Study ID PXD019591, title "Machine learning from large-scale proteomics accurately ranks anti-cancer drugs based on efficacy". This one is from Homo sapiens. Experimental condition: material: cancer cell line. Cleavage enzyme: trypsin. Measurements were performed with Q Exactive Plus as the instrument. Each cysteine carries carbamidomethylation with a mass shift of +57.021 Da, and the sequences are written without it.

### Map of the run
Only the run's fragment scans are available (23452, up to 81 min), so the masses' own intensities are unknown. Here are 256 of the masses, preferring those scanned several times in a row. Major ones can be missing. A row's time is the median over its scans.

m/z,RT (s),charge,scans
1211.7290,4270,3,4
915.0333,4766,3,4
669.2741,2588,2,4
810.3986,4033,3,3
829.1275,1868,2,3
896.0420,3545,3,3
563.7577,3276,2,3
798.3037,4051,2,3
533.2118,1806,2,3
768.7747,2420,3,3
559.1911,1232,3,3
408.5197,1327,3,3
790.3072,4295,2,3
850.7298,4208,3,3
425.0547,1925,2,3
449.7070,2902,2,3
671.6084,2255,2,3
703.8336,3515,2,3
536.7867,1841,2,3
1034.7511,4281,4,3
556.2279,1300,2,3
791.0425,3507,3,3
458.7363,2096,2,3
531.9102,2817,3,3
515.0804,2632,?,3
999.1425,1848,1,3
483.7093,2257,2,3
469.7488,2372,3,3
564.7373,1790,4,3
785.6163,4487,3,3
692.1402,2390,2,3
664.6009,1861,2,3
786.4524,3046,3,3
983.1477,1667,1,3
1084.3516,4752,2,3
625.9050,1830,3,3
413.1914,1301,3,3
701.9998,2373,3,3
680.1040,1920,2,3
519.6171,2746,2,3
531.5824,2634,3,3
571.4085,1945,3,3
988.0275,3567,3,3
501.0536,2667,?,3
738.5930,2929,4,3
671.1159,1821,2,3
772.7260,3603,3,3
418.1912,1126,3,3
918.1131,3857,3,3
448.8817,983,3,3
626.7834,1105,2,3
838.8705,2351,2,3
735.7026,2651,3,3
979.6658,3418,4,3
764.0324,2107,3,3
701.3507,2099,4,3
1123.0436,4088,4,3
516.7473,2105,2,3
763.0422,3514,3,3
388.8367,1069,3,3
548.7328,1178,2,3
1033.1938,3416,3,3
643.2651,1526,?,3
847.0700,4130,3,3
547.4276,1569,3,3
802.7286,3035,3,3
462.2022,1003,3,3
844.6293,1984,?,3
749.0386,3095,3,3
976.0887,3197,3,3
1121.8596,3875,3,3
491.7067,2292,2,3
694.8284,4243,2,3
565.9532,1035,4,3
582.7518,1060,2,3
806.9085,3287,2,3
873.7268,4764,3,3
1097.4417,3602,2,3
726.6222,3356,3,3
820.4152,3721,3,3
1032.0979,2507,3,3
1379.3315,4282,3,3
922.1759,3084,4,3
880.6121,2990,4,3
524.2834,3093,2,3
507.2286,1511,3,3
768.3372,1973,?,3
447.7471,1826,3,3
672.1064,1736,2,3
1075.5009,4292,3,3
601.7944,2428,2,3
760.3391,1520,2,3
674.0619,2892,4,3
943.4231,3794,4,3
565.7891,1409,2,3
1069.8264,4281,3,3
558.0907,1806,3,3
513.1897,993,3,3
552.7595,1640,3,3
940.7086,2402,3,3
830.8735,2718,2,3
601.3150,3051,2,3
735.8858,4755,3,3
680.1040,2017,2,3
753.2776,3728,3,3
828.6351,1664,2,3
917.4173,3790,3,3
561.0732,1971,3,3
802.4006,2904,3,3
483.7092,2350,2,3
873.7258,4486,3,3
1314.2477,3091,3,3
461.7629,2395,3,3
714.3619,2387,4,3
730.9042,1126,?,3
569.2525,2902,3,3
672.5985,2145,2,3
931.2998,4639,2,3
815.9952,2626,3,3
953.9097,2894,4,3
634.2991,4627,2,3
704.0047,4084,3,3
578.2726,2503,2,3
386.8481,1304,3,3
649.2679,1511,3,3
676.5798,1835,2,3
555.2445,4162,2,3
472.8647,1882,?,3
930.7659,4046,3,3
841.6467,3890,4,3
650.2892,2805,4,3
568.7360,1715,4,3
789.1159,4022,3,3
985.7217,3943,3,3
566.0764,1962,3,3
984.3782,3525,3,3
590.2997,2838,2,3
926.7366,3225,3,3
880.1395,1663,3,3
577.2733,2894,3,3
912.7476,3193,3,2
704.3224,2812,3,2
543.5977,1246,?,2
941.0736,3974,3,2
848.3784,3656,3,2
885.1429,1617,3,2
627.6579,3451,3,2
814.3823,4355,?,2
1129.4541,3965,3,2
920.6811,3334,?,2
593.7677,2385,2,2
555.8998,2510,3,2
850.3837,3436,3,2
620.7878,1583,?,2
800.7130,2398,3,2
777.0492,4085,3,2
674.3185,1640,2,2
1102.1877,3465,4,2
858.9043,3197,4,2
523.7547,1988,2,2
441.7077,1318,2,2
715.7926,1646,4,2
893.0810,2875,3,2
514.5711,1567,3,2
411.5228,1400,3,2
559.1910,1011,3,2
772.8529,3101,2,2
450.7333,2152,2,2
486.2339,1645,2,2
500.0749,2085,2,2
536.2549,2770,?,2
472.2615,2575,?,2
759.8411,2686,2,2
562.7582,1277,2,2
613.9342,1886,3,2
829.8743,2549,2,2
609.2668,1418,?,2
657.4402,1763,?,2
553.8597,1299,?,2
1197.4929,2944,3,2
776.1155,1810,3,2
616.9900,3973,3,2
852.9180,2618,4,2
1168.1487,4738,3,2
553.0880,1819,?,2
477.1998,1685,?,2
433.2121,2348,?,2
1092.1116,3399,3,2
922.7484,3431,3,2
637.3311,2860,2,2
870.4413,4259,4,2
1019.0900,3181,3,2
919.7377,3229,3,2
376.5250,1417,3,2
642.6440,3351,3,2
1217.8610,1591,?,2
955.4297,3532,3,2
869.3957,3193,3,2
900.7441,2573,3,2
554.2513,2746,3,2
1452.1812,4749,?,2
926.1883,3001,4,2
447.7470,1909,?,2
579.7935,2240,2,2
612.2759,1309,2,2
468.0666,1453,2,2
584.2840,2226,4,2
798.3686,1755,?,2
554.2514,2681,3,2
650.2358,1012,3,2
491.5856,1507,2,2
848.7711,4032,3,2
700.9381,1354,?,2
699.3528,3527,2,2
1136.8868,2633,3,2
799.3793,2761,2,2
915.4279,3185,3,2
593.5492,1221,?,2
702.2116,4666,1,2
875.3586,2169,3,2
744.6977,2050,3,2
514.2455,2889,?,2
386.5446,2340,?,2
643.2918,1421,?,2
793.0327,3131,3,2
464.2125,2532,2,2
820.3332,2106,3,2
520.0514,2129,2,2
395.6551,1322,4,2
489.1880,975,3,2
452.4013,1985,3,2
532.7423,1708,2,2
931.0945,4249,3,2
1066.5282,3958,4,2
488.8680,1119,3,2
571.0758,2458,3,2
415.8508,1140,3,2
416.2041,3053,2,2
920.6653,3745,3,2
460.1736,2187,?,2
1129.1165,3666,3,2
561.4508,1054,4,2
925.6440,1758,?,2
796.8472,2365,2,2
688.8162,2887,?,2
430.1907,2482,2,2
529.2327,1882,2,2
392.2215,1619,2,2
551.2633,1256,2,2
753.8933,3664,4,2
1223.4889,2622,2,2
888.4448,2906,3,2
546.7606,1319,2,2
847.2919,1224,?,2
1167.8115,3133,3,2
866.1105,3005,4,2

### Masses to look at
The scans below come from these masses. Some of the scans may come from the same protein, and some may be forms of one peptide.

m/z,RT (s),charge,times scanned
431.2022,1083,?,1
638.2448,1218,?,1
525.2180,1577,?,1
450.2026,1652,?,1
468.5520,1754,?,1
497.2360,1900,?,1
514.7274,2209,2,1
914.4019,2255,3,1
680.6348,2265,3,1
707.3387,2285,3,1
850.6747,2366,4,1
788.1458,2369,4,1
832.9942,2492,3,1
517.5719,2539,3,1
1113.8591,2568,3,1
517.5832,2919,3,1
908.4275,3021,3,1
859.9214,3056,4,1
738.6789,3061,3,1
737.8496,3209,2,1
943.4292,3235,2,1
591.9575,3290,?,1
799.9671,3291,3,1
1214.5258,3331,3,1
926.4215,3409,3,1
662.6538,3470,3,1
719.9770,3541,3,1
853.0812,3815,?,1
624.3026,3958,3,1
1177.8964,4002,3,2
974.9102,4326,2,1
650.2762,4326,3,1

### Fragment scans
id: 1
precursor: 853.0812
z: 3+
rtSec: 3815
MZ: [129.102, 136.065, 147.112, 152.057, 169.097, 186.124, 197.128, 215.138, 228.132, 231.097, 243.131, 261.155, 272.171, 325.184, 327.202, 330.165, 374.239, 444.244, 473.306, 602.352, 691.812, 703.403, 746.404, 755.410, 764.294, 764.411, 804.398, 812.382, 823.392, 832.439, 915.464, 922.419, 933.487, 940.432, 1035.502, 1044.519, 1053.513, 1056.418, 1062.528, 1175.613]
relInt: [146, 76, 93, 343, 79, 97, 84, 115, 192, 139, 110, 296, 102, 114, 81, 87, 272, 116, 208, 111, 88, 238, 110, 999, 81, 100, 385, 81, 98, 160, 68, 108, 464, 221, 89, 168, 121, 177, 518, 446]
Peptide candidates:
#1 LTQTSS(+79.97)TEQLNVLETETEVLNK | 0.40
#2 LTQTS(+79.97)STEQLNVLETETEVLNK | 0.35
#3 LTQTSST(+79.97)EQLNVLETETEVLNK | 0.20
What each peak is, assuming the first: 129.102 [y1-18] | 147.112 [y1] | 197.128 [b2-18] | 215.138 [b2] | 228.132 [int LN] | 231.097 [int TE] | 243.131 [int LE] | 261.155 [y2] | 325.184 [b3-18] | 327.202 [int LNV] | 330.165 [int TEV] | 374.239 [y3] | 444.244 [b4] | 473.306 [y4] | 602.352 [y5] | 703.403 [y6] | 832.439 [y7] | 933.487 [y8] | 1044.519 [y9-18] | 1056.418 [b9] | 1062.528 [y9] | 1175.613 [y10]

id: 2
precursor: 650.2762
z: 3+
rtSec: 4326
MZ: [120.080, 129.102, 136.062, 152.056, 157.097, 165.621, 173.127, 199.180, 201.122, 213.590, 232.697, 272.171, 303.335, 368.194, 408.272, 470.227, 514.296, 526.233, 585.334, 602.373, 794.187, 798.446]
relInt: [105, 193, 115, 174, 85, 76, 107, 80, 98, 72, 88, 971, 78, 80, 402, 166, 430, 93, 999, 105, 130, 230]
Peptide candidates:
#1 SLS(+79.97)CLS(+79.97)DLDGGVALEPR | 0.60
#2 S(+79.97)LSCLS(+79.97)DLDGGVALEPR | 0.15
#3 S(+79.97)LS(+79.97)CLSDLDGGVALEPR | 0.15
What each peak is, assuming the first: 129.102 [int GV-28] | 157.097 [int GV] | 173.127 [a2] | 201.122 [b2] | 272.171 [y2] | 514.296 [y4] | 585.334 [y5] | 798.446 [y8]

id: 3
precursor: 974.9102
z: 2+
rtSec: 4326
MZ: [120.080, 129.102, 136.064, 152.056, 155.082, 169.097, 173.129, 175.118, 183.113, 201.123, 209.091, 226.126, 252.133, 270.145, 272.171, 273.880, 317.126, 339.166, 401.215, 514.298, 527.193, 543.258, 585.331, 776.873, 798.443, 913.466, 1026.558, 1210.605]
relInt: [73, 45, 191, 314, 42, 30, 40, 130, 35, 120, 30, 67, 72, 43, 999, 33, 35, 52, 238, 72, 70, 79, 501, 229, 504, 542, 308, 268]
Peptide candidates:
#1 SLS(+79.97)CLS(+79.97)DLDGGVALEPR | 0.95
What each peak is: 173.129 [a2] | 175.118 [y1] | 183.113 [b2-18] | 201.123 [b2] | 270.145 [b3-98] | 272.171 [y2] | 401.215 [y3] | 514.298 [y4] | 543.258 [b5-98] | 585.331 [y5] | 798.443 [y8] | 913.466 [y9] | 1026.558 [y10] | 1210.605 [y12-98]

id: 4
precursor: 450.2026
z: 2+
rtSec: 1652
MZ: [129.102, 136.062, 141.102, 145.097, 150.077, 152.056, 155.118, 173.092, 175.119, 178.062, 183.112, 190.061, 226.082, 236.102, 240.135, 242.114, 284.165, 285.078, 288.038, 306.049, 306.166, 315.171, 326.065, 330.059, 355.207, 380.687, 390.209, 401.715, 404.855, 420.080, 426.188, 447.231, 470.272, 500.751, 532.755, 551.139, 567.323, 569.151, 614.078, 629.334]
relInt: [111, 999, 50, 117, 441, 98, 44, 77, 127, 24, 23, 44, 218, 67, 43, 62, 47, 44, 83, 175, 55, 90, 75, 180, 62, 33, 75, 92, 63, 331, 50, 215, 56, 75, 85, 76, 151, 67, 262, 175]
Peptide candidates:
#1 TAS(+79.97)LGTGGR | 0.99
What each peak is: 145.097 [a2] | 173.092 [b2] | 175.119 [y1] | 242.114 [b3-98] | 315.171 [y7-98^2+] | 390.209 [y4] | 447.231 [y5] | 629.334 [y7-98]

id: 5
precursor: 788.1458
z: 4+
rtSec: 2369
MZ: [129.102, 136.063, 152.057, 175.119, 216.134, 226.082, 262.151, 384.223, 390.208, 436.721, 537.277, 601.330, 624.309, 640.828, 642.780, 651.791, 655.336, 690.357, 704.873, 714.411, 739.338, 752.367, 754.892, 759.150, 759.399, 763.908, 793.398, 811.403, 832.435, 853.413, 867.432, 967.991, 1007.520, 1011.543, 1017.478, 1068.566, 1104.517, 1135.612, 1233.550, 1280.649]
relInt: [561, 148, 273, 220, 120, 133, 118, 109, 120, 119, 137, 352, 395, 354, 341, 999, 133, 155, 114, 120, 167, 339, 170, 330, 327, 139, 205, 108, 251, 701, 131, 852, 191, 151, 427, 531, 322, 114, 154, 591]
Peptide candidates:
#1 QGRPSPTSPVKPSS(+79.97)PASKPDGPAELPLTDR | 0.60
#2 QGRPSPTSPVKPS(+79.97)SPASKPDGPAELPLTDR | 0.15
#3 QGRPS(+79.97)PTSPVKPSSPASKPDGPAELPLTDR | 0.05
What each peak is, assuming the first: 175.119 [y1] | 384.223 [int PASK] | 601.330 [y5] | 640.828 [y12^2+] | 704.873 [y13^2+] | 714.411 [y6] | 793.398 [b8-18] | 811.403 [b8] | 832.435 [y16^2+] | 1007.520 [b10] | 1011.543 [y9] | 1068.566 [y10] | 1135.612 [b11] | 1280.649 [y12]

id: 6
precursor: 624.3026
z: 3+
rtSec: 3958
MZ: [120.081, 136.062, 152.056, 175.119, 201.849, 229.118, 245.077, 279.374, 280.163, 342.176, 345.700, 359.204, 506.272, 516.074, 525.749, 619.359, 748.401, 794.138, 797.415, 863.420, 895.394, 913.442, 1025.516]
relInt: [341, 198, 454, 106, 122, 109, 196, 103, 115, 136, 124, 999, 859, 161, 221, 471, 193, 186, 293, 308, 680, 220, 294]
Peptide candidates:
#1 RLS(+79.97)TIDELDELFPSR | 0.65
#2 RLST(+79.97)IDELDELFPSR | 0.35
What each peak is, assuming the first: 120.081 [F immonium] | 175.119 [y1] | 229.118 [int ID] | 245.077 [int DE] | 342.176 [y3-17] | 359.204 [y3] | 506.272 [y4] | 619.359 [y5] | 748.401 [y6] | 797.415 [b7-98] | 863.420 [y7] | 895.394 [b7] | 1025.516 [b9-98]

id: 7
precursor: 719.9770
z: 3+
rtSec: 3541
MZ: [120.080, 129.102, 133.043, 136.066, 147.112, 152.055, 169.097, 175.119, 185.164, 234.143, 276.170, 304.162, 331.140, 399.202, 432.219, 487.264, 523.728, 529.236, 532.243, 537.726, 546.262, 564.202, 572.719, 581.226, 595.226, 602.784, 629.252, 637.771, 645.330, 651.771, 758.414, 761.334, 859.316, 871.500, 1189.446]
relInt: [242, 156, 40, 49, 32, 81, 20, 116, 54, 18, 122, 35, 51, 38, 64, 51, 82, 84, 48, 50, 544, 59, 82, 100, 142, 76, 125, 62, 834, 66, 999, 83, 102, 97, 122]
Peptide candidates:
#1 KFS(+79.97)AACNFS(+79.97)NILVNQER | 0.99
What each peak is: 120.080 [F immonium] | 133.043 [C(cam) immonium] | 175.119 [y1] | 276.170 [b2] | 304.162 [y2] | 432.219 [y3] | 487.264 [b5-98] | 529.236 [y4-17] | 546.262 [y4] | 595.226 [b10-98^2+] | 645.330 [y5] | 651.771 [b11-98^2+] | 758.414 [y6] | 761.334 [b7-98] | 859.316 [b7] | 871.500 [y7] | 1189.446 [b10-98]

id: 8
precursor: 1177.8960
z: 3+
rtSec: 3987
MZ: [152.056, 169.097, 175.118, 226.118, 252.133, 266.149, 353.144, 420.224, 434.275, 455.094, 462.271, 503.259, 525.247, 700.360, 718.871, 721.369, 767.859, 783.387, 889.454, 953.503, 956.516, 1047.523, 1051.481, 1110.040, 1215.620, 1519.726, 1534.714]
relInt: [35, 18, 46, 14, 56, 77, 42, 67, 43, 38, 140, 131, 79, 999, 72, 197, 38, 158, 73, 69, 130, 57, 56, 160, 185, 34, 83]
Peptide candidates:
#1 GAMPPAPVPAGTPAPPGPATMMPDGTLGLT(+79.97)PPTTER | 0.90
What each peak is: 169.097 [int PA] | 175.118 [y1] | 226.118 [int PAG] | 252.133 [int PPG] | 266.149 [int PPA] | 420.224 [int PAPPG] | 462.271 [int PPAPV] | 525.247 [b6] | 700.360 [y6] | 718.871 [y14-98^2+] | 721.369 [b8] | 767.859 [y14^2+] | 783.387 [y7-98] | 889.454 [b10] | 953.503 [y9-98] | 1047.523 [b12] | 1051.481 [y9] | 1110.040 [y22-98^2+] | 1215.620 [b14] | 1534.714 [y14]

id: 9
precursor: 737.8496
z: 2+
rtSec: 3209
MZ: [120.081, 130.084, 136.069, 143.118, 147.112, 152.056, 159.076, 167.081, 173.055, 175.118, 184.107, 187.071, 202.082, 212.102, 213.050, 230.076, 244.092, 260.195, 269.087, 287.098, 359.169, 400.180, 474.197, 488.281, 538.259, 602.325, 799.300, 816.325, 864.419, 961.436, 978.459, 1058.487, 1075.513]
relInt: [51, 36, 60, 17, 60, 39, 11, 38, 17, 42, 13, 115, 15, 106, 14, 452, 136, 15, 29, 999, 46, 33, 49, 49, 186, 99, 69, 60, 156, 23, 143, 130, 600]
Peptide candidates:
#1 (+43.01)-GEGLPNFDNNNIK | 0.85
What each peak is: 120.081 [F immonium] | 130.084 [y1-17] | 147.112 [y1] | 159.076 [int EG-28] | 184.107 [int PN-28] | 187.071 [int EG] | 202.082 [a2] | 212.102 [int PN] | 230.076 [b2] | 260.195 [y2] | 269.087 [b3-18] | 287.098 [b3] | 359.169 [int PNF] | 400.180 [b4] | 474.197 [int PNFD] | 488.281 [y4] | 538.259 [y9^2+] | 602.325 [y5] | 864.419 [y7] | 961.436 [y8-17] | 978.459 [y8] | 1058.487 [y9-17] | 1075.513 [y9]

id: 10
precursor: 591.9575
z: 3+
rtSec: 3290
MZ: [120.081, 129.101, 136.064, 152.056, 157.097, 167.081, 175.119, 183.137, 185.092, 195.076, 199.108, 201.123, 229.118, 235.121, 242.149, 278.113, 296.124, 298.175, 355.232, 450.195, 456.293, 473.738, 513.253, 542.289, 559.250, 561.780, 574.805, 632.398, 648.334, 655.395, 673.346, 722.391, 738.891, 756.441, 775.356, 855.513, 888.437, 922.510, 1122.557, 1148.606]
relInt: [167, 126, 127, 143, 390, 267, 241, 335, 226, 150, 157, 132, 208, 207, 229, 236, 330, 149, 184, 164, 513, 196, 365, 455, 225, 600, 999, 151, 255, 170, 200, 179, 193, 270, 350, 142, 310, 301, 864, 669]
Peptide candidates:
#1 LS(+79.97)PTFPESIEHPLAR | 0.65
#2 LSPT(+79.97)FPESIEHPLAR | 0.25
What each peak is, assuming the first: 120.081 [F immonium] | 175.119 [y1] | 456.293 [y4] | 574.805 [y10^2+] | 648.334 [y11^2+] | 722.391 [y6] | 922.510 [y8] | 1148.606 [y10]

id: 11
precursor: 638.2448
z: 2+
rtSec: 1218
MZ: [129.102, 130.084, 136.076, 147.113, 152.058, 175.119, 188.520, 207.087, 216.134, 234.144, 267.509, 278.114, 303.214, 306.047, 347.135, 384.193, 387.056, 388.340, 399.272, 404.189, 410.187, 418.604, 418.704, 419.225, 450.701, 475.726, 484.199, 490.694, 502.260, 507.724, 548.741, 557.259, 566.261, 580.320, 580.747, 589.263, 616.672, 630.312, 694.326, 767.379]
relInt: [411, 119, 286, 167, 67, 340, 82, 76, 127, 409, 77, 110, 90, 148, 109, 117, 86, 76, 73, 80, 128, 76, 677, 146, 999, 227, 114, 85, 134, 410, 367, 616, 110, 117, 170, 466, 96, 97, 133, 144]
Peptide candidates:
#1 YNS(+79.97)HQM(+15.99)GQSK | 0.99
What each peak is: 129.102 [y1-18] | 130.084 [y1-17] | 136.076 [Y immonium] | 147.113 [y1] | 216.134 [y2-18] | 234.144 [y2] | 278.114 [b2] | 347.135 [b3-98] | 419.225 [y4] | 450.701 [y8-98^2+] | 484.199 [b4-98] | 502.260 [y5-64] | 507.724 [y9-98^2+] | 566.261 [y5] | 694.326 [y6] | 767.379 [y7-64]

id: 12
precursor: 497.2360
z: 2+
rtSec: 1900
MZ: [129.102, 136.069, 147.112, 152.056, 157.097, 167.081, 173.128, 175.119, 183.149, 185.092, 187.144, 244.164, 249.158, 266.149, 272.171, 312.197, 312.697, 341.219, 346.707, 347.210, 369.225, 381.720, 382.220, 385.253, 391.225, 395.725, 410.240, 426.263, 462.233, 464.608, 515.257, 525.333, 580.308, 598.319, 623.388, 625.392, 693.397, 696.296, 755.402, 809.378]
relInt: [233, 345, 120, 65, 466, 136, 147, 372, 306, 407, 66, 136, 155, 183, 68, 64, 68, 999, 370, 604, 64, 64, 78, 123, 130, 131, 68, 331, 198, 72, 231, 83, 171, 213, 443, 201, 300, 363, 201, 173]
Peptide candidates:
#1 SPITSS(+79.97)PPK | 0.90
What each peak is: 129.102 [y1-18] | 147.112 [y1] | 157.097 [a2] | 167.081 [b2-18] | 185.092 [b2] | 244.164 [y2] | 341.219 [y3] | 410.240 [y4-98] | 598.319 [y6-98] | 696.296 [y6] | 809.378 [y7]

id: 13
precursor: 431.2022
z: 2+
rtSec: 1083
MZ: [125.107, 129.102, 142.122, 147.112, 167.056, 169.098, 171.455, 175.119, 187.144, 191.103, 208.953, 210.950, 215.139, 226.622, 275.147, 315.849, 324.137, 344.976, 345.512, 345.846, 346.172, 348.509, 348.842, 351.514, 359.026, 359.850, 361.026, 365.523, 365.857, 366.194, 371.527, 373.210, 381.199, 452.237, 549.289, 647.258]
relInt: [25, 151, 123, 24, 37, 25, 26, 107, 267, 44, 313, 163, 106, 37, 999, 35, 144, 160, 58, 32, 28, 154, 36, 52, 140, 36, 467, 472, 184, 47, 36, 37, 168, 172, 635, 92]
Peptide candidates:
#1 LTPAHS(+79.97)R | 0.98
What each peak is: 169.098 [int PA] | 175.119 [y1] | 187.144 [a2] | 215.139 [b2] | 226.622 [y4-98^2+] | 275.147 [y5-98^2+] | 324.137 [y5^2+] | 381.199 [y3-98] | 452.237 [y4-98] | 549.289 [y5-98] | 647.258 [y5]

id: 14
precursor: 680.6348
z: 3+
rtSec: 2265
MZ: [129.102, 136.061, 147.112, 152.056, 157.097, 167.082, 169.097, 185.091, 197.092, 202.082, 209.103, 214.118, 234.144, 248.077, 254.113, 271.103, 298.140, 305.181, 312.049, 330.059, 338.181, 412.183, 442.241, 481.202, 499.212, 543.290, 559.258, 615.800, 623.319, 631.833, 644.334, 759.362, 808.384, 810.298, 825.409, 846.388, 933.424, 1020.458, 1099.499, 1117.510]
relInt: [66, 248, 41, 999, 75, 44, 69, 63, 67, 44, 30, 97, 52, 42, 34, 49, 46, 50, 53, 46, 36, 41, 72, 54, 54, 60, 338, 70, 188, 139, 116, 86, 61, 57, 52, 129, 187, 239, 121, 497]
Peptide candidates:
#1 VNS(+79.97)NSLDLPSSSDTTHASK | 0.50
#2 VNSNS(+79.97)LDLPSSSDTTHASK | 0.50
What each peak is, assuming the first: 129.102 [y1-18] | 147.112 [y1] | 157.097 [int PS-28] | 167.082 [int PS-18] | 185.091 [int PS] | 197.092 [b2-17] | 202.082 [int NS] | 209.103 [int HA] | 214.118 [b2] | 234.144 [y2] | 305.181 [y3] | 442.241 [y4] | 543.290 [y5] | 559.258 [y11^2+] | 615.800 [y12^2+] | 644.334 [y6] | 759.362 [y7] | 810.298 [b7] | 825.409 [b8-98] | 846.388 [y8] | 933.424 [y9] | 1099.499 [y11-18] | 1117.510 [y11]

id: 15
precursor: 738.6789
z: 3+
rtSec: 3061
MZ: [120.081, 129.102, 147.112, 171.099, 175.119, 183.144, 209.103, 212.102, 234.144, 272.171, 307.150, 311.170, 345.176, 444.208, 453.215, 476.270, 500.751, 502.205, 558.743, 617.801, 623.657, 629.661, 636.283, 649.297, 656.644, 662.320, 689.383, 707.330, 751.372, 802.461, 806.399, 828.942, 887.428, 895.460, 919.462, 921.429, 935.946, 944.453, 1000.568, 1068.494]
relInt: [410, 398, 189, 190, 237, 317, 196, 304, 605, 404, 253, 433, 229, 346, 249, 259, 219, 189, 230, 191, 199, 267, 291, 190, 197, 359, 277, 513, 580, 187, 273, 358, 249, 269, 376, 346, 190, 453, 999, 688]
Peptide candidates:
#1 LPNNS(+79.97)SRPST(+79.97)PTINVLESK | 0.30
#2 LPNNSS(+79.97)RPST(+79.97)PTINVLESK | 0.25
#3 LPNNS(+79.97)SRPS(+79.97)TPTINVLESK | 0.10
#4 LPNNSS(+79.97)RPS(+79.97)TPTINVLESK | 0.10
What each peak is, assuming the first: 129.102 [y1-18] | 147.112 [y1] | 234.144 [y2] | 345.176 [y3-18] | 476.270 [y4] | 558.743 [b10-98^2+] | 689.383 [y6] | 802.461 [y7] | 1000.568 [y9]

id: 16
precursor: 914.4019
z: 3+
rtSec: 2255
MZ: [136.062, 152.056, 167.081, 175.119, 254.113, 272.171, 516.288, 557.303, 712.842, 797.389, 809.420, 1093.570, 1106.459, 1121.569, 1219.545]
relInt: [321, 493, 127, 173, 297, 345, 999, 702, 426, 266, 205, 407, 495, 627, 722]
Peptide candidates:
#1 ATAS(+79.97)PRPSSGNIPSSPTASGGGS(+79.97)PTSPR | 0.35
#2 ATASPRPS(+79.97)SGNIPSSPTASGGGS(+79.97)PTSPR | 0.05
#3 ATASPRPSS(+79.97)GNIPSSPTASGGGS(+79.97)PTSPR | 0.05
What each peak is, assuming the first: 175.119 [y1] | 272.171 [y2] | 557.303 [y5] | 712.842 [y16-98^2+] | 797.389 [y9-98] | 1106.459 [b11] | 1121.569 [b12-98] | 1219.545 [b12]

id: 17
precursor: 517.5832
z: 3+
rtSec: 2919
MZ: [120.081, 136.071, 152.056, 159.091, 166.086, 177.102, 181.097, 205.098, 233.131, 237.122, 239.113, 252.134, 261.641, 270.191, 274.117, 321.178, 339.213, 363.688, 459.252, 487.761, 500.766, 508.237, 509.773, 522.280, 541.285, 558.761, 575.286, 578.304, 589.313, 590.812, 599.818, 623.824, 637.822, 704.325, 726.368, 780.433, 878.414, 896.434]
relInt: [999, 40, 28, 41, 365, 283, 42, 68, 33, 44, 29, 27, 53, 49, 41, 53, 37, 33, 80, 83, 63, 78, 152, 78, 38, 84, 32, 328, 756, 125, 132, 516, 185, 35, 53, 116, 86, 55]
Peptide candidates:
#1 RLS(+79.97)EQLAHTPTAF | 0.99
What each peak is: 120.081 [F immonium] | 166.086 [y1] | 237.122 [y2] | 239.113 [int HT] | 270.191 [b2] | 339.213 [b3-98] | 459.252 [b8-98^2+] | 508.237 [b8^2+] | 509.773 [b9-98^2+] | 558.761 [b9^2+] | 780.433 [b7-98] | 878.414 [b7]

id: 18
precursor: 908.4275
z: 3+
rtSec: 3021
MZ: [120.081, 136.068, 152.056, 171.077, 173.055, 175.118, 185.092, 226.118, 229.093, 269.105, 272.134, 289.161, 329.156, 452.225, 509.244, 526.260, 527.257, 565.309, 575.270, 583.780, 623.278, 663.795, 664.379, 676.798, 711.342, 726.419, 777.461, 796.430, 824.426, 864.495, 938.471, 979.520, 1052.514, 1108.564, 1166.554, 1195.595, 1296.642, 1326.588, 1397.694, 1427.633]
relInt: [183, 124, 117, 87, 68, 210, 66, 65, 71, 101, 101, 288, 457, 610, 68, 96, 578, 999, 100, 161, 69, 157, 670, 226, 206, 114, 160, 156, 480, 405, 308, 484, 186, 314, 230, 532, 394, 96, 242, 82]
Peptide candidates:
#1 (+43.01)-ERPTPSLNNNCTTSEDSLVLYNR | 0.90
What each peak is: 173.055 [b1] | 175.118 [y1] | 185.092 [int PS] | 229.093 [int NN] | 272.134 [y2-17] | 289.161 [y2] | 329.156 [b2] | 452.225 [y3] | 509.244 [b4-18] | 526.260 [int PSLNN] | 527.257 [b4] | 565.309 [y4] | 575.270 [b10-17^2+] | 583.780 [b10^2+] | 663.795 [b11^2+] | 664.379 [y5] | 711.342 [b6] | 777.461 [y6] | 796.430 [a7] | 824.426 [b7] | 864.495 [y7] | 938.471 [b8] | 979.520 [y8] | 1052.514 [b9] | 1108.564 [y9] | 1166.554 [b10] | 1195.595 [y10] | 1296.642 [y11] | 1326.588 [b11] | 1397.694 [y12] | 1427.633 [b12]

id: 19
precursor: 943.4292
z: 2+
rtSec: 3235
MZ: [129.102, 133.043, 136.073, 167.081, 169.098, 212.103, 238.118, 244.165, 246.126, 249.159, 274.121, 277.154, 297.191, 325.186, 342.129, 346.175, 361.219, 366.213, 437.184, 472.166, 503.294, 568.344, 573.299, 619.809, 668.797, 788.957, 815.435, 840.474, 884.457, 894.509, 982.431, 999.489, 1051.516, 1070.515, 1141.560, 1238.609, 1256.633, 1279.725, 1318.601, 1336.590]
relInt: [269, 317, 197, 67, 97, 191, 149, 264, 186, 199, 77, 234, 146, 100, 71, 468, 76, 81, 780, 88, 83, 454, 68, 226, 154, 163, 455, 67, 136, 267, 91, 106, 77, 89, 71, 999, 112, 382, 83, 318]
Peptide candidates:
#1 YLCIPAADS(+79.97)PSQNLTR | 0.99
What each peak is: 133.043 [C(cam) immonium] | 169.098 [int PA] | 246.126 [int LC-28] | 249.159 [a2] | 274.121 [int LC] | 277.154 [b2] | 437.184 [b3] | 503.294 [y4] | 619.809 [y12-98^2+] | 668.797 [y12^2+] | 815.435 [y7] | 884.457 [y8-98] | 982.431 [y8] | 999.489 [y9-98] | 1141.560 [y11-98] | 1238.609 [y12-98] | 1336.590 [y12]

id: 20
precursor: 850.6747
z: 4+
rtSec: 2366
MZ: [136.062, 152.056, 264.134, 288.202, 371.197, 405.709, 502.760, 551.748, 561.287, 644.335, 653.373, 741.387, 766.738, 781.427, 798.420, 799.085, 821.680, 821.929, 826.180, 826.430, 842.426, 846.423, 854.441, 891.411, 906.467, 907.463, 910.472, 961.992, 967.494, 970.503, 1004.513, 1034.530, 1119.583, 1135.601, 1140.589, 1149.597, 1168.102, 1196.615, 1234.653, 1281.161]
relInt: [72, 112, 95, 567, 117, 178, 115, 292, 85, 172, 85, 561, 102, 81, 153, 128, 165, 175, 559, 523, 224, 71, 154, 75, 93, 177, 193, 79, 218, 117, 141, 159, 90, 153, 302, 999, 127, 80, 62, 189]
Peptide candidates:
#1 QGRPTLQEGPGLQQKPRPEAEPPS(+79.97)PPSGDLR | 0.99
What each peak is: 288.202 [y2] | 371.197 [y7^2+] | 405.709 [y8-98^2+] | 502.760 [y10-98^2+] | 551.748 [y10^2+] | 561.287 [b11^2+] | 644.335 [y6] | 653.373 [b6] | 741.387 [y7] | 766.738 [b21^3+] | 781.427 [b7] | 799.085 [b22^3+] | 826.180 [prec-98^4+] | 826.430 [prec-98^4+ isotope] | 842.426 [y16-98^2+] | 846.423 [prec-17^4+] | 891.411 [y16^2+] | 906.467 [y17-98^2+] | 907.463 [y9-98] | 910.472 [b8] | 967.494 [b9] | 970.503 [y18-98^2+] | 1004.513 [y10-98] | 1034.530 [y19-98^2+] | 1119.583 [y21-98^2+] | 1140.589 [b21-18^2+] | 1149.597 [b21^2+] | 1168.102 [y22-98^2+] | 1196.615 [y23-98^2+] | 1234.653 [b12] | 1281.161 [b24-98^2+]

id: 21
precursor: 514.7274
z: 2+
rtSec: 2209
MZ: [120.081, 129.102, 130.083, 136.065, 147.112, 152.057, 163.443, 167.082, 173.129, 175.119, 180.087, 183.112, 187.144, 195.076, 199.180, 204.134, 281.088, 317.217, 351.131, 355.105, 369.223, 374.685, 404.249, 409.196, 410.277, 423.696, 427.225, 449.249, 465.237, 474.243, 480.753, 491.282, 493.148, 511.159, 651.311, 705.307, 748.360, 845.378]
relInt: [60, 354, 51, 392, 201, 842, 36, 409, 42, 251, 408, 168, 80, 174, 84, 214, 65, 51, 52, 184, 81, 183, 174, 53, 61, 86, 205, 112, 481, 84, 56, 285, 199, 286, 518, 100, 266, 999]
Peptide candidates:
#1 LS(+79.97)PCSSIGK | 0.99
What each peak is: 129.102 [y1-18] | 147.112 [y1] | 183.112 [b2-98] | 204.134 [y2] | 281.088 [b2] | 317.217 [y3] | 374.685 [y7^2+] | 404.249 [y4] | 409.196 [y8-98^2+] | 491.282 [y5] | 651.311 [y6] | 748.360 [y7]

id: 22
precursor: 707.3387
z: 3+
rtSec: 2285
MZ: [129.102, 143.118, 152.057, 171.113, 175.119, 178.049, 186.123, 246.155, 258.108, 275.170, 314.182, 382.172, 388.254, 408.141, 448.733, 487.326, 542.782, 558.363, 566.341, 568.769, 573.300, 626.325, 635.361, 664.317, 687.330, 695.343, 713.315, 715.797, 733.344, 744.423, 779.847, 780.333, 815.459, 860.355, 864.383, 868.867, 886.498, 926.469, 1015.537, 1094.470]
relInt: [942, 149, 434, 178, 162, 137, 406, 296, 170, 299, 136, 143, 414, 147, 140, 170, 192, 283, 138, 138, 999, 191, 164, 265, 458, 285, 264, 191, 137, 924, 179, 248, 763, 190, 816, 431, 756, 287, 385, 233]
Peptide candidates:
#1 AGGKPSQS(+79.97)PSQEAAGEAVLGAK | 0.90
#2 AGGKPSQSPS(+79.97)QEAAGEAVLGAK | 0.05
What each peak is, assuming the first: 129.102 [y1-18] | 258.108 [int AGE] | 275.170 [y3] | 314.182 [b4] | 388.254 [y4] | 487.326 [y5] | 558.363 [y6] | 568.769 [b12-98^2+] | 626.325 [b7] | 695.343 [b8-98] | 744.423 [y8] | 815.459 [y9] | 886.498 [y10] | 1015.537 [y11]

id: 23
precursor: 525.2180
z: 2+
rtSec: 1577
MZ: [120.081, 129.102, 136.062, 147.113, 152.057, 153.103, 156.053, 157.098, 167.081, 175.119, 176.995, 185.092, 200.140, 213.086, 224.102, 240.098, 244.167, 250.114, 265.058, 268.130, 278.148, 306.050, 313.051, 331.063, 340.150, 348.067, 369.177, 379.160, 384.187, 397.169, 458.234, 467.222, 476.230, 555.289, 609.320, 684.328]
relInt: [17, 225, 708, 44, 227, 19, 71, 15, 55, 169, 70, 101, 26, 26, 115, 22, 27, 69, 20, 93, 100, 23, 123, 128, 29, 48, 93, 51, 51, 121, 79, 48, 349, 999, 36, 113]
Peptide candidates:
#1 S(+79.97)PTEPGPER | 0.90
#2 SPT(+79.97)EPGPER | 0.10
What each peak is, assuming the first: 167.081 [b2-98] | 175.119 [y1] | 265.058 [b2] | 268.130 [b3-98] | 278.148 [y5^2+] | 384.187 [y3-17] | 397.169 [b4-98] | 458.234 [y4] | 476.230 [prec-98^2+] | 555.289 [y5] | 684.328 [y6]

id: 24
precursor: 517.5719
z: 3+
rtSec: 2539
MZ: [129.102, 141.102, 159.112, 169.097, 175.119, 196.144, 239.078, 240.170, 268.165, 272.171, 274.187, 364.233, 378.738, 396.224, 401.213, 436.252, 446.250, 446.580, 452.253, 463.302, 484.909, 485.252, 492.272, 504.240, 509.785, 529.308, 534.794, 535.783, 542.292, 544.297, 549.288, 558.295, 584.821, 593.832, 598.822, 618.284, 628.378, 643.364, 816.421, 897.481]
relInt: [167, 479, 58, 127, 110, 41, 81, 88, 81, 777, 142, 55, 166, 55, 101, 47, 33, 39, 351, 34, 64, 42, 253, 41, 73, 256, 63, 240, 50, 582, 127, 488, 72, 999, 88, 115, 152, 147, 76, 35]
Peptide candidates:
#1 S(+79.97)VVS(+79.97)FDKVKEPR | 0.99
What each peak is: 169.097 [b2-98] | 175.119 [y1] | 239.078 [a2] | 268.165 [b3-98] | 272.171 [y2] | 378.738 [y6^2+] | 401.213 [y3] | 436.252 [y7^2+] | 484.909 [prec-98^3+] | 509.785 [y8^2+] | 529.308 [y4] | 544.297 [y9-98^2+] | 593.832 [y10-98^2+] | 628.378 [y5] | 643.364 [y11-98^2+]

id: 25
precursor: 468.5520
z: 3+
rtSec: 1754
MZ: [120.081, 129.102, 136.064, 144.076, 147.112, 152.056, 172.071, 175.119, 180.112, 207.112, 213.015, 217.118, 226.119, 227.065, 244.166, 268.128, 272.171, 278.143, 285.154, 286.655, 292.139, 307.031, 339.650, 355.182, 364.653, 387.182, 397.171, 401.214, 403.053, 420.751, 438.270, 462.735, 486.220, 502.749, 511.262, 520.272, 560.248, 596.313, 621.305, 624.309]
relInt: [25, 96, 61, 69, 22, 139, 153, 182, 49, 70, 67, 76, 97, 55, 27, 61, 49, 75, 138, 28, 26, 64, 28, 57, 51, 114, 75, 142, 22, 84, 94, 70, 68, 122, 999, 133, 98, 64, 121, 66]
Peptide candidates:
#1 NGLPGSRPGS(+79.97)PER | 0.95
What each peak is: 144.076 [a2] | 172.071 [b2] | 175.119 [y1] | 268.128 [b3-17] | 285.154 [b3] | 401.214 [y3] | 462.735 [y9-98^2+] | 511.262 [y10-98^2+] | 560.248 [y10^2+] | 596.313 [y12-98^2+] | 624.309 [y6-98]

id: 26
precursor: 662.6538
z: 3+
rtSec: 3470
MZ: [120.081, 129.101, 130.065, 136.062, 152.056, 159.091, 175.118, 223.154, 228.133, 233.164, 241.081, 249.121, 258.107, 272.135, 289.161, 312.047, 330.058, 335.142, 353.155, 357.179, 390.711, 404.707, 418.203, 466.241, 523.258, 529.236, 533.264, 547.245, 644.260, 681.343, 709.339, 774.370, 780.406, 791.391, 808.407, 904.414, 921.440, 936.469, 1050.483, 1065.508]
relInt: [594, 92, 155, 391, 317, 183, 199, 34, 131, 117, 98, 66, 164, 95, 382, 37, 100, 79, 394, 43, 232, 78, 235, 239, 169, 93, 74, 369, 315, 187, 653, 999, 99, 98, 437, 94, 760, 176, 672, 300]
Peptide candidates:
#1 TNHIGWVQEFLNEENR | 0.99
What each peak is: 120.081 [F immonium] | 159.091 [W immonium] | 175.118 [y1] | 228.133 [int VQ] | 258.107 [int QE] | 272.135 [y2-17] | 289.161 [y2] | 335.142 [b3-18] | 353.155 [b3] | 404.707 [b7^2+] | 418.203 [y3] | 466.241 [b4] | 523.258 [b5] | 529.236 [y4-18] | 547.245 [y4] | 644.260 [y5-17] | 681.343 [a6] | 709.339 [b6] | 774.370 [y6] | 808.407 [b7] | 904.414 [y7-17] | 921.440 [y7] | 936.469 [b8] | 1050.483 [y8] | 1065.508 [b9]

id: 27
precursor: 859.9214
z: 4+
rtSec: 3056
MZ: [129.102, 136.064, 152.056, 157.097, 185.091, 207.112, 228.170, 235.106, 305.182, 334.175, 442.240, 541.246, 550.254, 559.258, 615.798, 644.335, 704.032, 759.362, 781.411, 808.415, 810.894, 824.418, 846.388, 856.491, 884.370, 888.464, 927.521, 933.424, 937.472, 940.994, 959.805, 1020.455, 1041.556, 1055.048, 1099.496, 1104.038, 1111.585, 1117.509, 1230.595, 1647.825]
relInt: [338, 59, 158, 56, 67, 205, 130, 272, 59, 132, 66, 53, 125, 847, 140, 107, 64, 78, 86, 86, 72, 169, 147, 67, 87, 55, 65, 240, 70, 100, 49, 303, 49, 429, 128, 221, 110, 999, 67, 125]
Peptide candidates:
#1 SFVKPPSLANLDKVNSNS(+79.97)LDLPSSSDTTHASK | 0.45
#2 SFVKPPSLANLDKVNS(+79.97)NSLDLPSSSDTTHASK | 0.45
What each peak is, assuming the first: 129.102 [y1-18] | 157.097 [int PS-28] | 185.091 [int PS] | 207.112 [a2] | 228.170 [int VK] | 235.106 [b2] | 305.182 [y3] | 334.175 [b3] | 442.240 [y4] | 550.254 [y11-18^2+] | 559.258 [y11^2+] | 615.798 [y12^2+] | 644.335 [y6] | 759.362 [y7] | 846.388 [y8] | 856.491 [b8] | 927.521 [b9] | 933.424 [y9] | 940.994 [b18-98^2+] | 1020.455 [y10] | 1055.048 [b20-98^2+] | 1099.496 [y11-18] | 1104.038 [b20^2+] | 1111.585 [b21-98^2+] | 1117.509 [y11] | 1230.595 [y12]

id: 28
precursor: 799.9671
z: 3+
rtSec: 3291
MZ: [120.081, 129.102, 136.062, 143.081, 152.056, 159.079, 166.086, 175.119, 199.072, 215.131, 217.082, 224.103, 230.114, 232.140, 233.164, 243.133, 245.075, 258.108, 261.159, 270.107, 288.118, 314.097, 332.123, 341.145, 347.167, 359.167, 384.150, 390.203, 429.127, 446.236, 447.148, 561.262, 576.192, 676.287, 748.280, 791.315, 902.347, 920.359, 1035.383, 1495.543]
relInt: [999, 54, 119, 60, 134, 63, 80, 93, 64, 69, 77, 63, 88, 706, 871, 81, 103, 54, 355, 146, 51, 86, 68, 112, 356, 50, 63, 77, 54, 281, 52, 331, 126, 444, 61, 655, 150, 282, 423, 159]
Peptide candidates:
#1 FLESAAADFS(+79.97)DEDEDDDVDGR | 0.95
#2 FLES(+79.97)AAADFSDEDEDDDVDGR | 0.05
What each peak is, assuming the first: 120.081 [F immonium] | 143.081 [int AA] | 175.119 [y1] | 199.072 [int ES-18] | 217.082 [int ES] | 230.114 [int SAA] | 232.140 [y2] | 233.164 [a2] | 243.133 [int LE] | 245.075 [int DE] | 258.108 [int AAD] | 261.159 [b2] | 270.107 [int ESA-18] | 288.118 [int ESA] | 347.167 [y3] | 390.203 [b3] | 446.236 [y4] | 561.262 [y5] | 676.287 [y6] | 748.280 [y13-98^2+] | 791.315 [y7] | 902.347 [y8-18] | 920.359 [y8] | 1035.383 [y9] | 1495.543 [y13-98]

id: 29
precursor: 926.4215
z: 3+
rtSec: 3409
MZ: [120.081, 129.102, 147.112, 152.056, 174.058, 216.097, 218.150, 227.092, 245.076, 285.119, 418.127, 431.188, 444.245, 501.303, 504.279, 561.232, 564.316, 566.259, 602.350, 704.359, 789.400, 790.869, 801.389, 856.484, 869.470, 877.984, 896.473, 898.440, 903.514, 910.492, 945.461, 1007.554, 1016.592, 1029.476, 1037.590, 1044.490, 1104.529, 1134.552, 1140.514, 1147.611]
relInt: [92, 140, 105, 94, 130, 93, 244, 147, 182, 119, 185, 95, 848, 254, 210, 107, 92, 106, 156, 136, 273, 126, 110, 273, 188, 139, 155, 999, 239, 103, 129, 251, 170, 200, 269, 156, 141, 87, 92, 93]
Peptide candidates:
#1 MDSNIQGIENPGFEAS(+79.97)PPAQGIPEAK | 0.90
What each peak is: 120.081 [F immonium] | 129.102 [y1-18] | 147.112 [y1] | 218.150 [y2] | 431.188 [int PGFE] | 444.245 [y4] | 504.279 [y10^2+] | 561.232 [b5] | 564.316 [int PPAQGI] | 789.400 [y16-98^2+] | 910.492 [y9] | 1007.554 [y10] | 1147.611 [y12-98]

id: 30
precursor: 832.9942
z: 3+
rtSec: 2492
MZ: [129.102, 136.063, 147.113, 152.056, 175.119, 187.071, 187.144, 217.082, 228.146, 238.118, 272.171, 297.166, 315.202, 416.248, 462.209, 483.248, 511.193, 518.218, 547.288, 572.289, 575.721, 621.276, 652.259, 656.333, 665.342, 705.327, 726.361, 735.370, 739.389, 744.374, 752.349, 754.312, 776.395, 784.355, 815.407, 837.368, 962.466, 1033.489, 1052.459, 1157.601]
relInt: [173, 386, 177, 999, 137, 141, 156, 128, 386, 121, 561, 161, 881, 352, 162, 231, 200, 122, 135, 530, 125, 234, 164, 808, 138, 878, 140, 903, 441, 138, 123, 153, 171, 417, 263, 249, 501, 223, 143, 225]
Peptide candidates:
#1 RAS(+79.97)WAS(+79.97)ENGETDAEGTQMTPAK | 0.95
What each peak is: 129.102 [y1-18] | 147.113 [y1] | 228.146 [b2] | 297.166 [b3-98] | 315.202 [y3] | 416.248 [y4] | 483.248 [b4-98] | 511.193 [b9-98^2+] | 547.288 [y5] | 575.721 [b10-98^2+] | 652.259 [b5] | 776.395 [y7] | 815.407 [y8-18] | 962.466 [y9] | 1033.489 [y10]

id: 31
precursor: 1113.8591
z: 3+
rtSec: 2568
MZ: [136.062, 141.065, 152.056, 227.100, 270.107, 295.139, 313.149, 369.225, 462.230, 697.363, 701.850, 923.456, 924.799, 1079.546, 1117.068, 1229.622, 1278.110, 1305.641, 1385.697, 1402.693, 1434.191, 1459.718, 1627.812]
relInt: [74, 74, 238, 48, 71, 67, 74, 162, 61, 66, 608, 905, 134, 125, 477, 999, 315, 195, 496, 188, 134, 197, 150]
Peptide candidates:
#1 GTEPSPGGTPQPSRPVS(+79.97)PAGPPEGVPEEAQPPR | 0.75
#2 GTEPSPGGTPQPS(+79.97)RPVSPAGPPEGVPEEAQPPR | 0.15
What each peak is, assuming the first: 141.065 [b2-18] | 227.100 [int EP] | 270.107 [b3-18] | 295.139 [int QPS-18] | 313.149 [int QPS] | 369.225 [y3] | 462.230 [y8^2+] | 697.363 [y6] | 701.850 [y13^2+] | 923.456 [y8] | 1079.546 [y10] | 1117.068 [y22-98^2+] | 1229.622 [y24-98^2+] | 1305.641 [y12] | 1402.693 [y13] | 1459.718 [y14] | 1627.812 [y16]

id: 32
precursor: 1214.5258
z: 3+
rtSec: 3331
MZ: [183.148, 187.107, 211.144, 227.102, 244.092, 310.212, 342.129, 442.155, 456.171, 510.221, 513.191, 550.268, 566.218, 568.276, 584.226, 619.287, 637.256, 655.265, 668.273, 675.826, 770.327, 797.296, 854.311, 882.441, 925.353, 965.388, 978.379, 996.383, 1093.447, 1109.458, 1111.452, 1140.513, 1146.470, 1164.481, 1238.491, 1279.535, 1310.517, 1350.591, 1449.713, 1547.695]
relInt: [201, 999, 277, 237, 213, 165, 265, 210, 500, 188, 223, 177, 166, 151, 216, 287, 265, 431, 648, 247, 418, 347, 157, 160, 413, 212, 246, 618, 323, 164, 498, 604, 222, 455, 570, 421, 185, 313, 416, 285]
Peptide candidates:
#1 SGSGPS(+79.97)LKGEEEPLVASEDGAVDAPAPDEPEGGDGAAP | 0.40
#2 SGS(+79.97)GPSLKGEEEPLVASEDGAVDAPAPDEPEGGDGAAP | 0.30
#3 S(+79.97)GSGPSLKGEEEPLVASEDGAVDAPAPDEPEGGDGAAP | 0.20
What each peak is, assuming the first: 183.148 [int PL-28] | 187.107 [y2] | 211.144 [int PL] | 227.102 [int EP] | 244.092 [int DGA] | 310.212 [int PLV] | 342.129 [int PDE] | 456.171 [int PEGGD] | 510.221 [int PAPDE] | 513.191 [int PEGGDG] | 568.276 [b7-98] | 619.287 [b13-98^2+] | 655.265 [y8-18] | 668.273 [b13^2+] | 675.826 [b14-98^2+] | 770.327 [y9] | 882.441 [b10-98] | 996.383 [y11-18] | 1093.447 [y12-18] | 1109.458 [b11] | 1111.452 [y12] | 1140.513 [b12-98] | 1164.481 [y13-18] | 1238.491 [b12] | 1279.535 [y14] | 1350.591 [y15] | 1449.713 [b15-98] | 1547.695 [b15]

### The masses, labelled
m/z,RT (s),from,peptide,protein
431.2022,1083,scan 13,LTPAHS(+79.97)R,FMNL1
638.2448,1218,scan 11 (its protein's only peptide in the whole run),YNS(+79.97)HQM(+15.99)GQSK,FBXO38 (rests on one peptide)
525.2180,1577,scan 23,S(+79.97)PTEPGPER (site uncertain),WEE1
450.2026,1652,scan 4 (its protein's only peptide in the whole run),TAS(+79.97)LGTGGR,PRRT4 (rests on one peptide)
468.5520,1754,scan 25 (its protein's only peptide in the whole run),NGLPGSRPGS(+79.97)PER,KAT5 (rests on one peptide)
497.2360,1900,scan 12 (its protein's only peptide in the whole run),SPITSS(+79.97)PPK,LIN52 (rests on one peptide)
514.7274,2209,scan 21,LS(+79.97)PCSSIGK,RAPGEF1
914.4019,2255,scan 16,ATAS(+79.97)PRPSSGNIPSSPTASGGGS(+79.97)PTSPR (only a guess),"BIN2, if the peptide is right"
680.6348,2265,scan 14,VNS(+79.97)NSLDLPSSSDTTHASK (site uncertain),NAV1
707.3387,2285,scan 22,AGGKPSQS(+79.97)PSQEAAGEAVLGAK (site uncertain),ABL1 (or a close relative)
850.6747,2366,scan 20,QGRPTLQEGPGLQQKPRPEAEPPS(+79.97)PPSGDLR,TBC1D22A
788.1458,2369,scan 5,QGRPSPTSPVKPSS(+79.97)PASKPDGPAELPLTDR (site uncertain),RAPGEF1
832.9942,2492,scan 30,RAS(+79.97)WAS(+79.97)ENGETDAEGTQMTPAK,GTF3C1
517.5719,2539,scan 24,S(+79.97)VVS(+79.97)FDKVKEPR,SAFB
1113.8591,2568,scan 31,GTEPSPGGTPQPSRPVS(+79.97)PAGPPEGVPEEAQPPR (site uncertain),BCL7C
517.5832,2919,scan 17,RLS(+79.97)EQLAHTPTAF,PI4KB
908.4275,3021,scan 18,(+43.01)-ERPTPSLNNNCTTSEDSLVLYNR,EPRS1
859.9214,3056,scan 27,SFVKPPSLANLDKVNSNS(+79.97)LDLPSSSDTTHASK (site uncertain),NAV1
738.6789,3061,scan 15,LPNNS(+79.97)SRPST(+79.97)PTINVLESK (only a guess),"EZH2, if the peptide is right"
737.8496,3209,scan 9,(+43.01)-GEGLPNFDNNNIK,DNAJB11
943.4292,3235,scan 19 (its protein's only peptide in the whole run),YLCIPAADS(+79.97)PSQNLTR,DUSP22 (rests on one peptide)
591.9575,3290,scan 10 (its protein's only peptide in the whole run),LS(+79.97)PTFPESIEHPLAR (site uncertain),MEX3C (rests on one peptide)
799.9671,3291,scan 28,FLESAAADFS(+79.97)DEDEDDDVDGR (site uncertain),STRN
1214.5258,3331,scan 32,SGSGPS(+79.97)LKGEEEPLVASEDGAVDAPAPDEPEGGDGAAP (site uncertain),SPN
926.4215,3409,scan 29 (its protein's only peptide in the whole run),MDSNIQGIENPGFEAS(+79.97)PPAQGIPEAK,VSIR (rests on one peptide)
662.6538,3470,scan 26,TNHIGWVQEFLNEENR,FMNL1
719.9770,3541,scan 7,KFS(+79.97)AACNFS(+79.97)NILVNQER,EEPD1
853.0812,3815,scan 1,LTQTSS(+79.97)TEQLNVLETETEVLNK (site uncertain),WDR44
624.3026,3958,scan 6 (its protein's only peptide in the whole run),RLS(+79.97)TIDELDELFPSR (site uncertain),SLITRK4 (rests on one peptide)
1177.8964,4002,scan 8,GAMPPAPVPAGTPAPPGPATMMPDGTLGLT(+79.97)PPTTER,NONO
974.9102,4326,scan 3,SLS(+79.97)CLS(+79.97)DLDGGVALEPR,PPP1R3D
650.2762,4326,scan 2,SLS(+79.97)CLS(+79.97)DLDGGVALEPR (site uncertain),PPP1R3D

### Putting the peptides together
- Scans 5 and 21: 2 peptides of Rap guanine nucleotide exchange factor 1 (RAPGEF1, Q13905). These scans cover residues 210-239 and 348-356 of its 1077 residues.
- Scans 13 and 26: 2 peptides of Formin-like protein 1 (FMNL1, O95466). These scans cover residues 130-145 and 206-212 of its 1100 residues.
- Scans 14 and 27: 2 peptides of Neuron navigator 1 (NAV1, Q8NEY1). These scans cover residues 791-822 of its 1877 residues.